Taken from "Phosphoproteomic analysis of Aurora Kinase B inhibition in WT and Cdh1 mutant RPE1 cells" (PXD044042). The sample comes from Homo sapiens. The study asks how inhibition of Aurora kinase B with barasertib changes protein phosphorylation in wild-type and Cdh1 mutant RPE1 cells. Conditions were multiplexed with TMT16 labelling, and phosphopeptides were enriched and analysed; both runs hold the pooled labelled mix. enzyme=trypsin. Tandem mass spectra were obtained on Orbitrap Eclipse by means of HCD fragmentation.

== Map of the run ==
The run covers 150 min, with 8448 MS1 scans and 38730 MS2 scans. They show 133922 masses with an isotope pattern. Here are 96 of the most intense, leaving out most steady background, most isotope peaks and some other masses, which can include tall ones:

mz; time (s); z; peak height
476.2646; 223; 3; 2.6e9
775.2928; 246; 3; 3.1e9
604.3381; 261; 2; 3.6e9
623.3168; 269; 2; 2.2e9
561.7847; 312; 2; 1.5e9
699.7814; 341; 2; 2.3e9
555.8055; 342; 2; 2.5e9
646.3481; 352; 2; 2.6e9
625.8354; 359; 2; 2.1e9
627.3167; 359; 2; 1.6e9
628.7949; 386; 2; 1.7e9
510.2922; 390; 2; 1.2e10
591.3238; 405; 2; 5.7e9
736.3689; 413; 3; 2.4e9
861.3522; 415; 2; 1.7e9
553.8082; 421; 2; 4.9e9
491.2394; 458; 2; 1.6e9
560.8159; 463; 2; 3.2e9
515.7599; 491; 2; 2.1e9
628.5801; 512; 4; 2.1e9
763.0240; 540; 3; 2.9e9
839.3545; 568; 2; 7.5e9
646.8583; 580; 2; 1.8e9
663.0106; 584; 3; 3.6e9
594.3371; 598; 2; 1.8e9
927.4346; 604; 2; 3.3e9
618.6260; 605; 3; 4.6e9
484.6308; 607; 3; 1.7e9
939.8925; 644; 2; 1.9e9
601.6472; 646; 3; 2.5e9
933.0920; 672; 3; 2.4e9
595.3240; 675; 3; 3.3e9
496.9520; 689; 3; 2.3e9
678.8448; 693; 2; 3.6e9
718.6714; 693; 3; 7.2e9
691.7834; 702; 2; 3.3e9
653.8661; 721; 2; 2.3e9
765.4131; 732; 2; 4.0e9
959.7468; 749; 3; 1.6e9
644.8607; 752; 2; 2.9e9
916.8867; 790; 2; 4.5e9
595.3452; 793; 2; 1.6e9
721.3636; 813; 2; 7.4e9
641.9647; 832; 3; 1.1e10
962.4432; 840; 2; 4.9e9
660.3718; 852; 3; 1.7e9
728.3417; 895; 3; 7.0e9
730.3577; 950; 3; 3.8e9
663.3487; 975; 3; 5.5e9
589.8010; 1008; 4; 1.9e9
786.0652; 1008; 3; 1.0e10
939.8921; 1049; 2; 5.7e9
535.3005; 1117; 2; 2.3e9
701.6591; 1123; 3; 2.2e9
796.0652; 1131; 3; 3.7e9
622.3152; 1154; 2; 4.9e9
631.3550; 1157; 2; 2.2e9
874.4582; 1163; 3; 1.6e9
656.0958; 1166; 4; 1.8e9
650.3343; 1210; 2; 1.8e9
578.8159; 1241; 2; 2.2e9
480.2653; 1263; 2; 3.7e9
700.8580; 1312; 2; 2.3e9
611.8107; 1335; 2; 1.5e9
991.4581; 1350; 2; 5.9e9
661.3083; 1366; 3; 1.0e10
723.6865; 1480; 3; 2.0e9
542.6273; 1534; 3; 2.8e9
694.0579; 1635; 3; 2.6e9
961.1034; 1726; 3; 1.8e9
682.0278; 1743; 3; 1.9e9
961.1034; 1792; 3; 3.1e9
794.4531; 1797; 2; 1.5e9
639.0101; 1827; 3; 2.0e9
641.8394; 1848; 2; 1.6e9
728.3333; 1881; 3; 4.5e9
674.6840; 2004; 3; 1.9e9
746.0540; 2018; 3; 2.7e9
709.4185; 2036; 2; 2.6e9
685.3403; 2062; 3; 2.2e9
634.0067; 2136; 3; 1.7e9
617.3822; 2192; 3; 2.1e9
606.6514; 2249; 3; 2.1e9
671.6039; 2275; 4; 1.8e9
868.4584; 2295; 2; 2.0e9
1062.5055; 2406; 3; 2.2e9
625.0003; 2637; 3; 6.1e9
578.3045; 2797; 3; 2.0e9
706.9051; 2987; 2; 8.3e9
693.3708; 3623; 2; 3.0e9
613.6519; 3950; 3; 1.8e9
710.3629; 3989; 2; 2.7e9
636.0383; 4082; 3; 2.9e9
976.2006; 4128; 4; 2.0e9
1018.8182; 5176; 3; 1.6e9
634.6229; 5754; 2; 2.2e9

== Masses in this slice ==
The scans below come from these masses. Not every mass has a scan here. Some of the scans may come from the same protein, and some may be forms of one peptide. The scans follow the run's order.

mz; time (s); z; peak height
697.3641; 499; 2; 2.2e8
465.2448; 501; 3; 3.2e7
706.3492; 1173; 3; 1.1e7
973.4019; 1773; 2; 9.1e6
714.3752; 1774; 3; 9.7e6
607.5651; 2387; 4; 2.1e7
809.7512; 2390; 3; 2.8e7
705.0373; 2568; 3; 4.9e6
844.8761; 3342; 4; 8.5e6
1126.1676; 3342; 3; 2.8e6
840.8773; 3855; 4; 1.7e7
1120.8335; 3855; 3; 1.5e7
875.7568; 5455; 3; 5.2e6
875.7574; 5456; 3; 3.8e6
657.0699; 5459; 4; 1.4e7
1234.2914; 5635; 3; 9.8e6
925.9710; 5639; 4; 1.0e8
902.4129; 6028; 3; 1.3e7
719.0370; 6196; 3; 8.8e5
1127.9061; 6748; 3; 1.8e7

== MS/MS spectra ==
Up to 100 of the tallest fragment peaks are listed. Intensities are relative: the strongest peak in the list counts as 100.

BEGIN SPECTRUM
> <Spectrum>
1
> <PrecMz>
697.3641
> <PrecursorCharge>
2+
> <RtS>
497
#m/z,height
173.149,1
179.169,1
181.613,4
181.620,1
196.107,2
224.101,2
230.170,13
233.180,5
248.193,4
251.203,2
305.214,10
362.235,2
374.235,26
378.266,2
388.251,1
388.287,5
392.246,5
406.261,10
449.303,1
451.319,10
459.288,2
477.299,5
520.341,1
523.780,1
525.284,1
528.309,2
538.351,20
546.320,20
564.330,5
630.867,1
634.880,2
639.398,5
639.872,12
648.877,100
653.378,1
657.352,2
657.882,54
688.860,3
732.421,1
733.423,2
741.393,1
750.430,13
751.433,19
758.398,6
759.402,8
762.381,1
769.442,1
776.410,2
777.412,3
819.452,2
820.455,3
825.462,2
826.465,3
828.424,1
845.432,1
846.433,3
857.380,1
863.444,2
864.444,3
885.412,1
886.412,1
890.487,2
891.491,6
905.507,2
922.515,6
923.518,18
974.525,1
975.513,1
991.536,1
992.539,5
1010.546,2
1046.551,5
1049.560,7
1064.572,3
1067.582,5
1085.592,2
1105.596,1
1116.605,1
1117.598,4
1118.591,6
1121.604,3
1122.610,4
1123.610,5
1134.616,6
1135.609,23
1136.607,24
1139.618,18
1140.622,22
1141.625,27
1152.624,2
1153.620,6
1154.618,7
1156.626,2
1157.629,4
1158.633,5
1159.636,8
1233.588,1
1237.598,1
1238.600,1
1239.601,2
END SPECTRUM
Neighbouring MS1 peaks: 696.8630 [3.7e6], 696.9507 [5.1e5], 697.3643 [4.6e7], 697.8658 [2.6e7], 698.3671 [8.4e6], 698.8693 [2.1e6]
Fragment assignments: y1 (451.319); y2 (538.351); y3 (653.378); y4 (750.430); b1 (406.261); b2 (477.299); y2-H2O (520.341); y4-H2O (732.421); y5-H3PO4 (819.452); y6-H3PO4 (890.487); b2-H2O (459.288); b3-H3PO4 (546.320); b5-H3PO4 (758.398); b6-H3PO4 (845.432); a1 (378.266); a2 (449.303); tag ion (305.214)
Possible peptides:
1. [+304.2071]-TAS[+79.9663]PDSK[+304.2071] - 0.90
Source protein: PH and SEC7 domain-containing protein 3 (PSD3, Q9NYI0)

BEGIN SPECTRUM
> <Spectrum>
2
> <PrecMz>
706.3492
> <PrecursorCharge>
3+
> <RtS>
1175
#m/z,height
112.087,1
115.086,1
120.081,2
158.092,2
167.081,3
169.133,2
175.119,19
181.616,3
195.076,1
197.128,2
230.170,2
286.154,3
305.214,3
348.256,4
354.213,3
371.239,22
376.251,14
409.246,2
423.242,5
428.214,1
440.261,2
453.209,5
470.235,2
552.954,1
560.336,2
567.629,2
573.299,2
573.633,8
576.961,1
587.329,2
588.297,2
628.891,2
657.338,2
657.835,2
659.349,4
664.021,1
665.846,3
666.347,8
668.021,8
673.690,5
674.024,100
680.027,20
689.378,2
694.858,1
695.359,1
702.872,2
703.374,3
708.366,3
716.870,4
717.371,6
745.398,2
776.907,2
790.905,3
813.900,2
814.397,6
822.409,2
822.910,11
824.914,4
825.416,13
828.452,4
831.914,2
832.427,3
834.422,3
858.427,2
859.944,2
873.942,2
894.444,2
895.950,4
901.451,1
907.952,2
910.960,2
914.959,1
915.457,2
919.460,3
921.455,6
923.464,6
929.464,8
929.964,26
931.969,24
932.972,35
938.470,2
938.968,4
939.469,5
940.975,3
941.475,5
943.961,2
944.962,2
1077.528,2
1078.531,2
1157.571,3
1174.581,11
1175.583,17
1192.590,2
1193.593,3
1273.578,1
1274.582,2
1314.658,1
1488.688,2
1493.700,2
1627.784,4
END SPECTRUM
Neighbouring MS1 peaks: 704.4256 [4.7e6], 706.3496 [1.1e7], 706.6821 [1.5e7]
Fragment assignments: y1 (175.119); y3 (371.239); b1 (376.251); b3 (560.336); b4 (689.378); b5²⁺ (423.242); b11²⁺ (666.347); b12²⁺ (716.870); y1-NH3 (158.092); y3-NH3 (354.213); y4-H3PO4 (440.261); y5-H3PO4 (587.329); y7-H3PO4 (745.398); y8-H3PO4 (832.427); y9-H3PO4 (919.460); y11-H3PO4 (1077.528); y12-H3PO4 (1174.581); y13-H3PO4²⁺ (665.846); y16-H3PO4²⁺ (822.409); b5-NH3 (828.452); b11-NH3 (1314.658); b11-H2O²⁺ (657.338); b11-NH3²⁺ (657.835); b14-H3PO4²⁺ (824.914); a1 (348.256); p-H3PO4³⁺ (673.690); internal PSER (470.235); imm R-NH3 (112.087); imm F (120.081); tag ion (305.214); b12²⁺ 13C (717.371); y11-H3PO4 13C (1078.531)
Possible peptides:
1. [+304.2071]-APSERPGTSSGTFS[+79.9663]PVR - 0.99
Source protein: PH and SEC7 domain-containing protein 3 (PSD3, Q9NYI0)

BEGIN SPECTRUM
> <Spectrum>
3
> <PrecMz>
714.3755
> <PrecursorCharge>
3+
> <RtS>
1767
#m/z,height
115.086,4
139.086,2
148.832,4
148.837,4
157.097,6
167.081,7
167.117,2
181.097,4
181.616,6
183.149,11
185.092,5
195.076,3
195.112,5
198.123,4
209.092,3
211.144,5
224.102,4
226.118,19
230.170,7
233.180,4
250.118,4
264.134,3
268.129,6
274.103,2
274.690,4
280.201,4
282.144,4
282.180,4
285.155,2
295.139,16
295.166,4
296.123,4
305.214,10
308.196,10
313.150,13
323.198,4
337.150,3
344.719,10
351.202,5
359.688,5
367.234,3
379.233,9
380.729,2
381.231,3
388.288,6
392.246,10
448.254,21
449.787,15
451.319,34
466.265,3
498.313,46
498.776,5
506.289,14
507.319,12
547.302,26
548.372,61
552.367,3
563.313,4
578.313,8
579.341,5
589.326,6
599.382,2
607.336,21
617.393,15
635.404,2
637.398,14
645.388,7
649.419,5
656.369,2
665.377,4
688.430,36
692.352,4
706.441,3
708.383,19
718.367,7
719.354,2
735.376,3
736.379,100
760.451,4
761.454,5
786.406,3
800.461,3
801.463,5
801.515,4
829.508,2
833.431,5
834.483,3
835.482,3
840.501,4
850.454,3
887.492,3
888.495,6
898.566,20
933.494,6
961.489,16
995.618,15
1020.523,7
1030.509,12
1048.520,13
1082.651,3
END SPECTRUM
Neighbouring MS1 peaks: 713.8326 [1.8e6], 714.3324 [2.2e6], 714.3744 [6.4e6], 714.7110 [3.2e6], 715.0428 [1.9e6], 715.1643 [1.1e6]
Fragment assignments: y1 (451.319); y2 (548.372); y2²⁺ (274.690); y4 (786.406); y6²⁺ (498.776); y7²⁺ (547.302); b1 (392.246); b2 (506.289); b3 (607.336); b4 (736.379); b5 (833.431); b6 (961.489); b7 (1048.520); y3-H3PO4 (617.393); y4-H3PO4 (688.430); y4-H3PO4²⁺ (344.719); y5-H3PO4 (801.515); y6-H3PO4 (898.566); y6-H3PO4²⁺ (449.787); y7-H3PO4 (995.618); y7-H3PO4²⁺ (498.313); y8-H3PO4 (1082.651); b3-H2O (589.326); b4-H2O (718.367); b4-NH3 (719.354); b7-H2O (1030.509); a3 (579.341); a4 (708.383); a6 (933.494); a7 (1020.523); internal SP-CO (157.097); internal SP-H2O (167.081); internal PP-CO (167.117); internal PI-CO (183.149); internal SP (185.092); internal PP (195.112); internal PQ-CO (198.123); internal PI (211.144); internal PQ (226.118); internal SPP-H2O (264.134); internal SPP (282.144); internal PIA (282.180); internal PQS-H2O (295.139); internal PPI (308.196); internal PQS (313.150); internal PPIA (379.233); tag ion (305.214)
Possible peptides:
1. [+304.2071]-SNTEPQSPPIAS[+79.9663]PK[+304.2071] - 0.99
Source protein: TATA element modulatory factor (TMF1, P82094)

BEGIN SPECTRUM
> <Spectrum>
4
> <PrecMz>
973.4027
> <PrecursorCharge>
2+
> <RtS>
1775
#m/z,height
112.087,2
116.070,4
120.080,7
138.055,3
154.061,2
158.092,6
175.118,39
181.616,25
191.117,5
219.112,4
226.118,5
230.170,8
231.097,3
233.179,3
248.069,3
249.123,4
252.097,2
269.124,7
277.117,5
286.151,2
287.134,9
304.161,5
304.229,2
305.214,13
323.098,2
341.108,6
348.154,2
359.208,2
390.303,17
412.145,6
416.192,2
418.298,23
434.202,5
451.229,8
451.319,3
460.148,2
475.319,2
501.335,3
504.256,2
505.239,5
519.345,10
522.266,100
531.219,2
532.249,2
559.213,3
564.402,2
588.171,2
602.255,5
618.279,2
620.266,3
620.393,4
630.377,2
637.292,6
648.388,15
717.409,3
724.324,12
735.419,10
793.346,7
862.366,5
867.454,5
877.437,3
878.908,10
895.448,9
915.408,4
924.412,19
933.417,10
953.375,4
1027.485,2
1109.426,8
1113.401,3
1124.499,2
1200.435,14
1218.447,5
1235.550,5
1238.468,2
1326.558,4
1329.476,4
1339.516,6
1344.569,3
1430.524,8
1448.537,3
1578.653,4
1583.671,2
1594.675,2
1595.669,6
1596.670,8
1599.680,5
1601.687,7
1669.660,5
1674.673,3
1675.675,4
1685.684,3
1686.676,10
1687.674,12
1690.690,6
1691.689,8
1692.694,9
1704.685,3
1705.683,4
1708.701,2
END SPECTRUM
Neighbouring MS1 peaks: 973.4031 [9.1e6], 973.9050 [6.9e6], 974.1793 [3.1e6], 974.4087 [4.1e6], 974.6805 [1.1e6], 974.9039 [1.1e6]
Fragment assignments: y1 (175.118); y2 (304.161); y3 (451.229); y4 (522.266); y5 (637.292); y6 (724.324); b1 (418.298); b2 (519.345); b3 (648.388); b4 (735.419); b5 (895.448); y1-NH3 (158.092); y2-H2O (286.151); y2-NH3 (287.134); y3-NH3 (434.202); y4-H2O (504.256); y4-NH3 (505.239); y5-NH3 (620.266); y7-H3PO4 (793.346); y8-H3PO4 (953.375); y9-H3PO4 (1113.401); y10-H3PO4 (1200.435); y11-H3PO4 (1329.476); y12-H3PO4 (1430.524); b2-H2O (501.335); b3-H2O (630.377); b4-H2O (717.409); b5-H2O (877.437); b7-H3PO4 (1124.499); b9-H3PO4 (1326.558); a1 (390.303); a3 (620.393); a5 (867.454); p-H3PO4²⁺ (924.412); internal AF-CO (191.117); internal AF (219.112); internal TE (231.097); internal SC[+57.0215] (248.069); internal FE-CO (249.123); internal FE (277.117); internal AFE (348.154); imm R-NH3 (112.087); imm F (120.080); tag ion (305.214)
Possible peptides:
1. [+304.2071]-LTESC[+57.0215]C[+57.0215]S[+79.9663]SDAFER - 0.98
Source protein: TATA element modulatory factor (TMF1, P82094)

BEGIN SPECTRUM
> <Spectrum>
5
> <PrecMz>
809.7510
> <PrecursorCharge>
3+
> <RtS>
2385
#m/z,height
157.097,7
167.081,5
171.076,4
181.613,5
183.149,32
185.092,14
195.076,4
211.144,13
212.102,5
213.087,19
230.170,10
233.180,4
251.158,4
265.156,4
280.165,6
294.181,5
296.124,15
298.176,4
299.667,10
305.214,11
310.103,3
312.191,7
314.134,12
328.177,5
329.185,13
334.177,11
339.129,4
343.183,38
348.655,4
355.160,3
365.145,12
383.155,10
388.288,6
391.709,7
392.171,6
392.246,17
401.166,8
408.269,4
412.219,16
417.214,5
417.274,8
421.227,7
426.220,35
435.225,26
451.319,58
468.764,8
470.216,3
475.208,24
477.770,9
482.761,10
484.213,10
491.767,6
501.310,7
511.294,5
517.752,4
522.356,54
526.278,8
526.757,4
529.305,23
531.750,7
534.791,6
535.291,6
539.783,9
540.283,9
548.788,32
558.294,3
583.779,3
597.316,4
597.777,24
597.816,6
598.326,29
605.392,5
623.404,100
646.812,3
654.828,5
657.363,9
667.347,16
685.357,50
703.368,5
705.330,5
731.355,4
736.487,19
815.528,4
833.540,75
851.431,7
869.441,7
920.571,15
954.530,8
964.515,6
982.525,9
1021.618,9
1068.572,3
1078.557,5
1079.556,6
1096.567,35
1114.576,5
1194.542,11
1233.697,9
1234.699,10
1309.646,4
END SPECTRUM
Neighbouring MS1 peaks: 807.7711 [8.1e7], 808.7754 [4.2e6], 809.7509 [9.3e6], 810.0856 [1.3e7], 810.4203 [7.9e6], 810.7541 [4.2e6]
Fragment assignments: y1 (451.319); y2 (522.356); y3 (623.404); y4 (736.487); y5 (833.540); y5²⁺ (417.274); y6 (920.571); y7 (1021.618); y9 (1233.697); b1 (392.246); b2 (529.305); b2²⁺ (265.156); b3²⁺ (348.655); b4²⁺ (392.171); b6²⁺ (484.213); b8 (1194.542); b8²⁺ (597.777); y3-H2O (605.392); y5-H2O (815.528); y5-H2O²⁺ (408.269); b2-H2O (511.294); b3-H3PO4 (598.326); b3-H3PO4²⁺ (299.667); b4-H3PO4 (685.357); b4-H3PO4²⁺ (343.183); b5-H3PO4²⁺ (391.709); b6-H3PO4 (869.441); b6-H3PO4²⁺ (435.225); b6-H2O²⁺ (475.208); b7-H3PO4 (982.525); b7-H3PO4²⁺ (491.767); b7-H2O²⁺ (531.750); b8-H3PO4 (1096.567); b8-H3PO4²⁺ (548.788); b9-H3PO4²⁺ (597.316); b10-H3PO4²⁺ (654.828); a2 (501.310); internal SP-CO (157.097); internal SP-H2O (167.081); internal PI-CO (183.149); internal SP (185.092); internal PI (211.144); internal NP (212.102); internal PD (213.087); internal PSL-H2O (280.165); internal PIT-H2O (294.181); internal PDT-H2O (296.124); internal PSL (298.176); internal PIT (312.191); internal PDT (314.134); internal PDTS (401.166); internal PSLN (412.219); tag ion (305.214); b9-H3PO4²⁺ 13C (597.816); y9 13C (1234.699)
Possible peptides:
1. [+304.2071]-SHS[+79.9663]SPSLNPDTSPITAK[+304.2071] - 0.85
2. [+304.2071]-SHSS[+79.9663]PSLNPDTSPITAK[+304.2071] - 0.10
The doubt is over which residue is modified.
Source protein: PH and SEC7 domain-containing protein 3 (PSD3, Q9NYI0)

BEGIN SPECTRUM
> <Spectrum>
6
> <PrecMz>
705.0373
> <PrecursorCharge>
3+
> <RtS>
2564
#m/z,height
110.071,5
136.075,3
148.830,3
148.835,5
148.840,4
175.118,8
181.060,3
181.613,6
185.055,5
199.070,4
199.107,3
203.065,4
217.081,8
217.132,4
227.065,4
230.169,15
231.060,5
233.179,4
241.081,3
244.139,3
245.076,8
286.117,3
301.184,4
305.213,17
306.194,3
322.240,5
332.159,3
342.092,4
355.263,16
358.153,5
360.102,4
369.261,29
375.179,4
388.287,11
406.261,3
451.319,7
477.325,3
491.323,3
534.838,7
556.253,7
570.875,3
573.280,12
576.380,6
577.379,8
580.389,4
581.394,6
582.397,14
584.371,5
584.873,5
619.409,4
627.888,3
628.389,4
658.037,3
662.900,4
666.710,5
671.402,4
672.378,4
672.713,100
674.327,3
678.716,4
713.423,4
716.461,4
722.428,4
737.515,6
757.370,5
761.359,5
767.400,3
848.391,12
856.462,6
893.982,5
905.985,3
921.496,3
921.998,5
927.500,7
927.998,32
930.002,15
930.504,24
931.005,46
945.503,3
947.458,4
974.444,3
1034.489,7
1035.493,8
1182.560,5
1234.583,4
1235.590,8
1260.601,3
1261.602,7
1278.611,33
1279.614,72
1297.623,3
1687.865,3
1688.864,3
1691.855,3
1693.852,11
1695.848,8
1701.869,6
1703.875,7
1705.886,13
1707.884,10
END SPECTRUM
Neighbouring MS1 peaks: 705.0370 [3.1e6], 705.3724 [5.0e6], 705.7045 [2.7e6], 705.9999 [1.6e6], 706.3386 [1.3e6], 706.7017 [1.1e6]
Fragment assignments: y1 (175.118); b1 (737.515); b1²⁺ (369.261); b3²⁺ (491.323); b4²⁺ (534.838); b5²⁺ (584.371); b6²⁺ (627.888); b7²⁺ (671.402); y2-H3PO4 (244.139); y3-H3PO4 (375.179); y5-H3PO4 (573.280); y6-H3PO4 (674.327); y7-H3PO4 (761.359); y8-H3PO4 (848.391); y9-H3PO4 (947.458); y10-H3PO4 (1034.489); y12-H3PO4 (1278.611); p-H3PO4³⁺ (672.378); tag ion (305.213); b5²⁺ 13C (584.873); b6²⁺ 13C (628.389); y10-H3PO4 13C (1035.493)
Possible peptides:
1. [+304.2071]-K[+304.2071]PFSVSSTPTMS[+79.9663]R - 0.90
2. [+304.2071]-K[+304.2071]PFSVSSTPT[+79.9663]MSR - 0.05
The doubt is over which residue is modified.
Source protein: TATA element modulatory factor (TMF1, P82094)

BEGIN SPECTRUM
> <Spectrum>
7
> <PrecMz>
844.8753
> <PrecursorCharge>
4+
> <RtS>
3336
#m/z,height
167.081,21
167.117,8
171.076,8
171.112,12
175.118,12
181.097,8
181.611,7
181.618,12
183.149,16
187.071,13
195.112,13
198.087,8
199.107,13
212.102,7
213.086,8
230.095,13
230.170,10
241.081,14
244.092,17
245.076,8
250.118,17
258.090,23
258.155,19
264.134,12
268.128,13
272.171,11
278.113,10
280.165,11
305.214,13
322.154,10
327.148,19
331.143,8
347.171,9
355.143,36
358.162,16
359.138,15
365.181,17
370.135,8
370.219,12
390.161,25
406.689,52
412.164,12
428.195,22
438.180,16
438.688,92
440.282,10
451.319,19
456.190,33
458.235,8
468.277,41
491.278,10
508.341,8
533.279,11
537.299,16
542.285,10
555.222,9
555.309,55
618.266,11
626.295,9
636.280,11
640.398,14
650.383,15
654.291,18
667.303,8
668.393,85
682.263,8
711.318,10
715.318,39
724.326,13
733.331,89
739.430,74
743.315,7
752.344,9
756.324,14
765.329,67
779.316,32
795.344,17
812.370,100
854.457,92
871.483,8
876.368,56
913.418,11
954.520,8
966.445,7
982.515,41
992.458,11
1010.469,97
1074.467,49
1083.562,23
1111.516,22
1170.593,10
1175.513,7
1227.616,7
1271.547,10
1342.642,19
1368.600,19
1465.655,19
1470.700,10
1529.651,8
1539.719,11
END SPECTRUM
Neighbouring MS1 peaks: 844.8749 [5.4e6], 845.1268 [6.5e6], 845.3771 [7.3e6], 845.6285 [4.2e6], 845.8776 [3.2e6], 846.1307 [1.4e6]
Fragment assignments: y1 (175.118); y2 (322.154); y5 (682.263); y6 (779.316); y6²⁺ (390.161); y7 (876.368); y7²⁺ (438.688); y9 (1074.467); y10 (1175.513); y13 (1529.651); y13²⁺ (765.329); b1 (468.277); b2 (555.309); b3 (668.393); b4 (739.430); b5 (854.457); b6 (982.515); b7 (1083.562); b8 (1170.593); b9 (1227.616); b10 (1342.642); b11 (1470.700); y2-CH4SO (258.155); y4-CH4SO (458.235); y5-CH4SO (618.266); y6-CH4SO (715.318); y6-CH4SO²⁺ (358.162); y7-CH4SO (812.370); y7-CH4SO²⁺ (406.689); y8-CH4SO (913.418); y9-CH4SO (1010.469); y10-CH4SO (1111.516); y11-CH4SO (1271.547); y12-CH4SO (1368.600); y13-CH4SO (1465.655); y13-CH4SO²⁺ (733.331); y13-H2O²⁺ (756.324); b2-H2O (537.299); b3-H2O (650.383); b12-H3PO4 (1539.719); a1 (440.282); a3 (640.398); a6 (954.520); internal PP-CO (167.117); internal TP-CO (171.112); internal TP-H2O (181.097); internal AD (187.071); internal PP (195.112); internal TP (199.107); internal PC[+57.0215]-CO (230.095); internal DQ (244.092); internal PC[+57.0215] (258.090); internal PPC[+57.0215] (355.143); internal PC[+57.0215]T (359.138); internal PPC[+57.0215]T (456.190); internal PPC[+57.0215]AE (555.222); internal PPC[+57.0215]TPT (654.291); tag ion (305.214)
Possible peptides:
1. [+304.2071]-YSLADQTSGDQS[+79.9663]PLPPC[+57.0215]TPTPPC[+57.0215]AEM[+15.9949]R - 0.98
Source protein: Tyrosine-protein phosphatase non-receptor type 11 (PTPN11, Q06124)

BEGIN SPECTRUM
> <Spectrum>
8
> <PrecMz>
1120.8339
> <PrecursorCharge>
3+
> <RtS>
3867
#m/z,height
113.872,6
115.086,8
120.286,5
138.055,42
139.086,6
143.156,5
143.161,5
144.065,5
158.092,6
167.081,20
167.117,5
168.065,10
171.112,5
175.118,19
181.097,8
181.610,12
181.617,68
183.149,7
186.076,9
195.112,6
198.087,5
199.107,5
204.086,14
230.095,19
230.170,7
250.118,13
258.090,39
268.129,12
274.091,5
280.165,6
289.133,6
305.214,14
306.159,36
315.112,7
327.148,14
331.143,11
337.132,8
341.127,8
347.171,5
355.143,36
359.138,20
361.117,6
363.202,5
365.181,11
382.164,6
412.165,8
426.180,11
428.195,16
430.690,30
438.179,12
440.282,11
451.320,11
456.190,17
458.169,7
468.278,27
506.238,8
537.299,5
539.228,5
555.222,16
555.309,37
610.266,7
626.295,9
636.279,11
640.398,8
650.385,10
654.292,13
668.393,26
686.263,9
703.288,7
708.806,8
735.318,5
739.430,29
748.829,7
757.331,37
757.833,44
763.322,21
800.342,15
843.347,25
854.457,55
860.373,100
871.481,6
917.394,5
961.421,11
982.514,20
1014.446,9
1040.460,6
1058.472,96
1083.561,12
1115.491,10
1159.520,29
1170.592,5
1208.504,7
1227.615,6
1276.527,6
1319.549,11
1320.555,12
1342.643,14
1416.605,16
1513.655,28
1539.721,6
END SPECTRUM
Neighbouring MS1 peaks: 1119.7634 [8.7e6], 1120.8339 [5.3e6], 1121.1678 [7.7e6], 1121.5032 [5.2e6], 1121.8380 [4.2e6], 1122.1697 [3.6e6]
Relative to scan 7, the neutral mass is about 15.99 Da lighter. Shared peaks include scan 7's b4, b5, b6, b7, b8, b9, b10 and y1. Shifted by that mass, divided by the ion's charge: scan 7's y2 to 306.159, y6 to 763.322, y6²⁺ to 382.164, y7 to 860.373, y7²⁺ to 430.690.
Fragment assignments: y1 (175.118); y2 (306.159); y4 (506.238); y6 (763.322); y6²⁺ (382.164); y7 (860.373); y7²⁺ (430.690); y8 (961.421); y9 (1058.472); y10 (1159.520); y11 (1319.549); y12 (1416.605); y12²⁺ (708.806); y13 (1513.655); y13²⁺ (757.331); b1 (468.278); b2 (555.309); b3 (668.393); b4 (739.430); b5 (854.457); b6 (982.514); b7 (1083.561); b8 (1170.592); b9 (1227.615); b10 (1342.643); y1-NH3 (158.092); y2-NH3 (289.133); y7-NH3 (843.347); y9-H2O (1040.460); b2-H2O (537.299); b3-H2O (650.385); b12-H3PO4 (1539.721); a1 (440.282); a3 (640.398); internal PP-CO (167.117); internal TP-CO (171.112); internal TP-H2O (181.097); internal PP (195.112); internal TP (199.107); internal PC[+57.0215]-CO (230.095); internal PC[+57.0215] (258.090); internal PC[+57.0215]T-H2O (341.127); internal PPC[+57.0215] (355.143); internal PC[+57.0215]T (359.138); internal C[+57.0215]AE (361.117); internal PPC[+57.0215]A (426.180); internal PPC[+57.0215]T (456.190); internal PC[+57.0215]AE (458.169); internal PPC[+57.0215]AE (555.222); internal PPC[+57.0215]TPT (654.292); internal PPC[+57.0215]AEM (686.263); tag ion (305.214); y13²⁺ 13C (757.833); y11 13C (1320.555)
Possible peptides:
1. [+304.2071]-YSLADQTSGDQS[+79.9663]PLPPC[+57.0215]TPTPPC[+57.0215]AEMR - 0.99
Source protein: Tyrosine-protein phosphatase non-receptor type 11 (PTPN11, Q06124)

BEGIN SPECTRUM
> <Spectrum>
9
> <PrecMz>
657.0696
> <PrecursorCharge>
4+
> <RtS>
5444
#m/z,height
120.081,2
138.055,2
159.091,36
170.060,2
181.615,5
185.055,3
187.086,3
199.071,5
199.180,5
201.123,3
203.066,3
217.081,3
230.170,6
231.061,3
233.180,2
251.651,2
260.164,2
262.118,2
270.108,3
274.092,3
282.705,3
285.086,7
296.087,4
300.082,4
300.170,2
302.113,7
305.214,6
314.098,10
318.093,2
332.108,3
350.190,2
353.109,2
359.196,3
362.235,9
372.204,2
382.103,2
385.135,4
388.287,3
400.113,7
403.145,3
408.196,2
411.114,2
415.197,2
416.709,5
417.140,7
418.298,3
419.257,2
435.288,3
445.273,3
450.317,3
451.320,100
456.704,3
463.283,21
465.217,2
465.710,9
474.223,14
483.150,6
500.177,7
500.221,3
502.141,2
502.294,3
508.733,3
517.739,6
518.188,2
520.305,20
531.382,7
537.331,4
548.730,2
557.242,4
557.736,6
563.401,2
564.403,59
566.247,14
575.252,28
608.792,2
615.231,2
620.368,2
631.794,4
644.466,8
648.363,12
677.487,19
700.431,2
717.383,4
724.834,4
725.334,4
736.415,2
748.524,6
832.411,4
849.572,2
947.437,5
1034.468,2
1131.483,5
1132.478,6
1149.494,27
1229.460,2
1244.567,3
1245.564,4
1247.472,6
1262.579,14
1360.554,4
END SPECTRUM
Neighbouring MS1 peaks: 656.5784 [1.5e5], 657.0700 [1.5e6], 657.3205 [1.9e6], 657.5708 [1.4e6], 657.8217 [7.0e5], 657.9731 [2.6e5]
Fragment assignments: y1 (451.320); y2 (564.403); y2²⁺ (282.705); y3 (677.487); y4 (748.524); y5 (849.572); b1 (362.235); b2 (463.283); b3 (520.305); b4 (648.363); b9 (1247.472); b10 (1360.554); b2-H2O (445.273); b3-H2O (502.294); b5-H3PO4 (717.383); b6-H3PO4 (832.411); b7-H3PO4 (947.437); b8-H3PO4 (1034.468); b9-H3PO4 (1149.494); b9-H2O (1229.460); b10-H3PO4 (1262.579); a2 (435.288); a4 (620.368); internal DS-H2O (185.055); internal DT-H2O (199.071); internal DS (203.066); internal DT (217.081); internal DD (231.061); internal DDS-H2O (300.082); internal IW (300.170); internal WD (302.113); internal DDT-H2O (314.098); internal DDS (318.093); internal DDT (332.108); internal DDTA (403.145); internal DIW (415.197); internal WDD (417.140); internal WDDT (518.188); imm W (159.091); tag ion (305.214)
Possible peptides:
1. [+304.2071]-GTGQS[+79.9663]DDSDIWDDTALIK[+304.2071] - 0.99
Source protein: Survival motor neuron protein (SMN1, Q16637)

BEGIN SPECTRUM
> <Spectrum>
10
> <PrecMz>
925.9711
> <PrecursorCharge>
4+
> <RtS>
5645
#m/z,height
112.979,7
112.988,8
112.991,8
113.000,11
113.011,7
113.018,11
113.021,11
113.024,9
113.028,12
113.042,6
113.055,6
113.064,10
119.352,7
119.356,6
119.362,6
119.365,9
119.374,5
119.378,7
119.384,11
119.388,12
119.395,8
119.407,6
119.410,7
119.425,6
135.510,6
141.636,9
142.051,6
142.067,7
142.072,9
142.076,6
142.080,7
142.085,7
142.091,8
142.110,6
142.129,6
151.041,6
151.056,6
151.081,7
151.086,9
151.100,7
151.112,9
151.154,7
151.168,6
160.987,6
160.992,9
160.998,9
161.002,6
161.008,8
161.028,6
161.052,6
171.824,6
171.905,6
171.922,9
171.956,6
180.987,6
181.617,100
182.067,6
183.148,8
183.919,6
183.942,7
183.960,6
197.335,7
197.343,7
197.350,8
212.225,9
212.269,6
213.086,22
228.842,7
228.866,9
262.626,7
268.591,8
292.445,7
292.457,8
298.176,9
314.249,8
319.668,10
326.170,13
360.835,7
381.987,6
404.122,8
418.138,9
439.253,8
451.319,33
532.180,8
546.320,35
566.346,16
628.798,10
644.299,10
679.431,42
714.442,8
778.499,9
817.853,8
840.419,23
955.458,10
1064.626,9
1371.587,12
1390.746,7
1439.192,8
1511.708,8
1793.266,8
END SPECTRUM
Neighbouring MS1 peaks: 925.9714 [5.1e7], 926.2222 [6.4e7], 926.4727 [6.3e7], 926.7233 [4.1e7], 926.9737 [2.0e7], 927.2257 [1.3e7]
Fragment assignments: y1 (451.319); y2 (566.346); y3 (679.431); y4 (778.499); y7 (1064.626); b3 (644.299); b5 (840.419); b9 (1371.587); b3-H3PO4 (546.320)
Possible peptides:
1. [+304.2071]-SAT[+79.9663]PVNC[+57.0215]EQPDILVSSTPINEGQTVLDK[+304.2071] - 0.85
2. [+304.2071]-S[+79.9663]ATPVNC[+57.0215]EQPDILVSSTPINEGQTVLDK[+304.2071] - 0.05
The doubt is over which residue is modified.
Source protein: TATA element modulatory factor (TMF1, P82094)

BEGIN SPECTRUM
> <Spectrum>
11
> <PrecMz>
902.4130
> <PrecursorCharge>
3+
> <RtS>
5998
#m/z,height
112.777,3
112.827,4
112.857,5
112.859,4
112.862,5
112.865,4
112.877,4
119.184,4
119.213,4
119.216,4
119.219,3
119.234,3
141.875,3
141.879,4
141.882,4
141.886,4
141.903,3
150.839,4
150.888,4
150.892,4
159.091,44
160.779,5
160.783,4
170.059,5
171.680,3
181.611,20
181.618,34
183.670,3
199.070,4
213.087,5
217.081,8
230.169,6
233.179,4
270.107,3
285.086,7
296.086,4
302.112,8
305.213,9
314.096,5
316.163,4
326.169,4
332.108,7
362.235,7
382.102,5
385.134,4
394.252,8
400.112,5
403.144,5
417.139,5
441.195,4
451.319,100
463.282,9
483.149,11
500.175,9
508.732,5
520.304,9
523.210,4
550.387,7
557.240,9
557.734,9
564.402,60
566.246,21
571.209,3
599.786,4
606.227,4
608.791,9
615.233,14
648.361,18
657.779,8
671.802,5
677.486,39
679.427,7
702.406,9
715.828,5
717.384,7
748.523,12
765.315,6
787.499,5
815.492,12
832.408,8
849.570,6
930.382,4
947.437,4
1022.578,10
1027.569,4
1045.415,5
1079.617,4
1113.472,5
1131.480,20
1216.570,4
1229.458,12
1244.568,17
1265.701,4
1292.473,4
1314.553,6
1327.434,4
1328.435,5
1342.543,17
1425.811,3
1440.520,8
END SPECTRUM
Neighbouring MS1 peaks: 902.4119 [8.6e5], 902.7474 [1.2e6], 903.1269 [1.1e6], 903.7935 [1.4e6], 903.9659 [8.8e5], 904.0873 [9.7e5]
Compared with scan 9, the neutral mass is about 79.97 Da heavier. Shared peaks include scan 9's b2, b3, b4, y1, y2, y3, y4 and y5. Shifted by that mass: that scan's b9 to 1327.434, b10 to 1440.520.
Fragment assignments: y1 (451.319); y2 (564.402); y3 (677.486); y4 (748.523); y5 (849.570); y7 (1079.617); y8 (1265.701); b1 (362.235); b2 (463.282); b3 (520.304); b4 (648.361); b6 (930.382); b7 (1045.415); b9 (1327.434); b10 (1440.520); b5-H3PO4 (717.384); b6-H3PO4 (832.408); b7-H3PO4 (947.437); b9-H3PO4 (1229.458); b10-H3PO4 (1342.543); internal DT-H2O (199.070); internal DT (217.081); internal WD (302.112); internal DDT-H2O (314.096); internal DDT (332.108); internal DDTA (403.144); internal WDD (417.139); imm W (159.091); tag ion (305.213); b9 13C (1328.435)
Possible peptides:
1. [+304.2071]-GTGQS[+79.9663]DDS[+79.9663]DIWDDTALIK[+304.2071] - 0.99
Source protein: Survival motor neuron protein (SMN1, Q16637)

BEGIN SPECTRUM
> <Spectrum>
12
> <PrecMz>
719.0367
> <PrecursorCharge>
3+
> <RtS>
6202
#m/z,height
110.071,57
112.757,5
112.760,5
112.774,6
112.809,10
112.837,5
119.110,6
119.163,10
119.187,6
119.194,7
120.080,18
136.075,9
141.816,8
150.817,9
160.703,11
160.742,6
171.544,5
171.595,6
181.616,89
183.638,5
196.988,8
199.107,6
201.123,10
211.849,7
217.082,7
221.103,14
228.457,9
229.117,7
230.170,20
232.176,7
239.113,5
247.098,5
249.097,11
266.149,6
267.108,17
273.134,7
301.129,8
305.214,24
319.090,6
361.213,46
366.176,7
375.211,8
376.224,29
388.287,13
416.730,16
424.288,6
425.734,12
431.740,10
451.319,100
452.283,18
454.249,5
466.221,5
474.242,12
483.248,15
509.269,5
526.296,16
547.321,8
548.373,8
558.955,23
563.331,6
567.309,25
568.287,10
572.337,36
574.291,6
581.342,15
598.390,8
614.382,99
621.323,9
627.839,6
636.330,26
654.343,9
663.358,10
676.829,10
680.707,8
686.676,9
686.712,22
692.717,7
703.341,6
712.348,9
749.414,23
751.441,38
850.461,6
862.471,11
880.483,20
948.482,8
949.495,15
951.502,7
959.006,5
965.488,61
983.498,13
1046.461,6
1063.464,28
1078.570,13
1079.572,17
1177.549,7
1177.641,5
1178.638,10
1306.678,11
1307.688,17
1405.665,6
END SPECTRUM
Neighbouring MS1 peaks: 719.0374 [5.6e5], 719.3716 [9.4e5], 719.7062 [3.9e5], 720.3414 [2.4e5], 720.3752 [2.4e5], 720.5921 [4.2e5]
Fragment assignments: y1 (451.319); y2 (614.382); y3 (751.441); y3²⁺ (376.224); y4 (880.483); b1 (452.283); b2 (567.309); b6 (1063.464); y4-H2O (862.471); y4-H2O²⁺ (431.740); b3-H3PO4 (636.330); b4-H3PO4 (749.414); b5-H3PO4 (850.461); b6-H3PO4 (965.488); b7-H3PO4 (1078.570); b8-H3PO4 (1177.641); b9-H3PO4 (1306.678); a1 (424.288); internal DL-CO (201.123); internal TD (217.082); internal DL (229.117); internal EH-CO (239.113); internal EH-H2O (249.097); internal EH (267.108); internal HY-CO (273.134); internal HY (301.129); internal VEH (366.176); imm H (110.071); imm F (120.080); imm Y (136.075); tag ion (305.214); b7-H3PO4 13C (1079.572); b9-H3PO4 13C (1307.688)
Possible peptides:
1. [+304.2071]-FDS[+79.9663]LTDLVEHYK[+304.2071] - 0.70
2. [+304.2071]-FDSLT[+79.9663]DLVEHYK[+304.2071] - 0.30
The doubt is over which residue is modified.
Source protein: Tyrosine-protein phosphatase non-receptor type 11 (PTPN11, Q06124)

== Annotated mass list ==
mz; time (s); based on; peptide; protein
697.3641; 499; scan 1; [+304.2071]-TAS[+79.9663]PDSK[+304.2071]; PSD3
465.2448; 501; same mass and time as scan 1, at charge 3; [+304.2071]-TAS[+79.9663]PDSK[+304.2071]; PSD3
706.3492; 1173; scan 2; [+304.2071]-APSERPGTSSGTFS[+79.9663]PVR; PSD3
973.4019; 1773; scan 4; [+304.2071]-LTESC[+57.0215]C[+57.0215]S[+79.9663]SDAFER; TMF1
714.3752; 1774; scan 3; [+304.2071]-SNTEPQSPPIAS[+79.9663]PK[+304.2071]; TMF1
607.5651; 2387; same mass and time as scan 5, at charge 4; [+304.2071]-SHS[+79.9663]SPSLNPDTSPITAK[+304.2071] (site uncertain); PSD3
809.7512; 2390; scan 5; [+304.2071]-SHS[+79.9663]SPSLNPDTSPITAK[+304.2071] (site uncertain); PSD3
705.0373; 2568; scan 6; [+304.2071]-K[+304.2071]PFSVSSTPTMS[+79.9663]R (site uncertain); TMF1
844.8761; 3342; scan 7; [+304.2071]-YSLADQTSGDQS[+79.9663]PLPPC[+57.0215]TPTPPC[+57.0215]AEM[+15.9949]R; PTPN11
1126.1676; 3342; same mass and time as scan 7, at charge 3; [+304.2071]-YSLADQTSGDQS[+79.9663]PLPPC[+57.0215]TPTPPC[+57.0215]AEM[+15.9949]R; PTPN11
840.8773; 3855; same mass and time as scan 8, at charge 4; [+304.2071]-YSLADQTSGDQS[+79.9663]PLPPC[+57.0215]TPTPPC[+57.0215]AEMR; PTPN11
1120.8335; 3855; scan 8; [+304.2071]-YSLADQTSGDQS[+79.9663]PLPPC[+57.0215]TPTPPC[+57.0215]AEMR; PTPN11
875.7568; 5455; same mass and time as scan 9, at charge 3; [+304.2071]-GTGQS[+79.9663]DDSDIWDDTALIK[+304.2071]; SMN1
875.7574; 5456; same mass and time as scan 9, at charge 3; [+304.2071]-GTGQS[+79.9663]DDSDIWDDTALIK[+304.2071]; SMN1
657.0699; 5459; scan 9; [+304.2071]-GTGQS[+79.9663]DDSDIWDDTALIK[+304.2071]; SMN1
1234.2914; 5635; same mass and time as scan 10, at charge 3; [+304.2071]-SAT[+79.9663]PVNC[+57.0215]EQPDILVSSTPINEGQTVLDK[+304.2071] (site uncertain); TMF1
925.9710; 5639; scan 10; [+304.2071]-SAT[+79.9663]PVNC[+57.0215]EQPDILVSSTPINEGQTVLDK[+304.2071] (site uncertain); TMF1
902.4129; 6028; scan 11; [+304.2071]-GTGQS[+79.9663]DDS[+79.9663]DIWDDTALIK[+304.2071]; SMN1
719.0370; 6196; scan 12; [+304.2071]-FDS[+79.9663]LTDLVEHYK[+304.2071] (site uncertain); PTPN11
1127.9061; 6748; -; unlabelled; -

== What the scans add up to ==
- Scans 1, 2 and 5: 3 peptides of PH and SEC7 domain-containing protein 3 (PSD3, Q9NYI0). These scans cover residues 329-335, 367-383 and 1009-1025 of its 1048 residues.
- Scans 3, 4, 6 and 10: 4 peptides of TATA element modulatory factor (TMF1, P82094). These scans cover residues 66-79, 313-325, 399-426 and 922-934 of its 1093 residues.
- Scans 7, 8 and 12: 2 peptides of Tyrosine-protein phosphatase non-receptor type 11 (PTPN11, Q06124). These scans cover residues 187-198 and 547-573 of its 593 residues.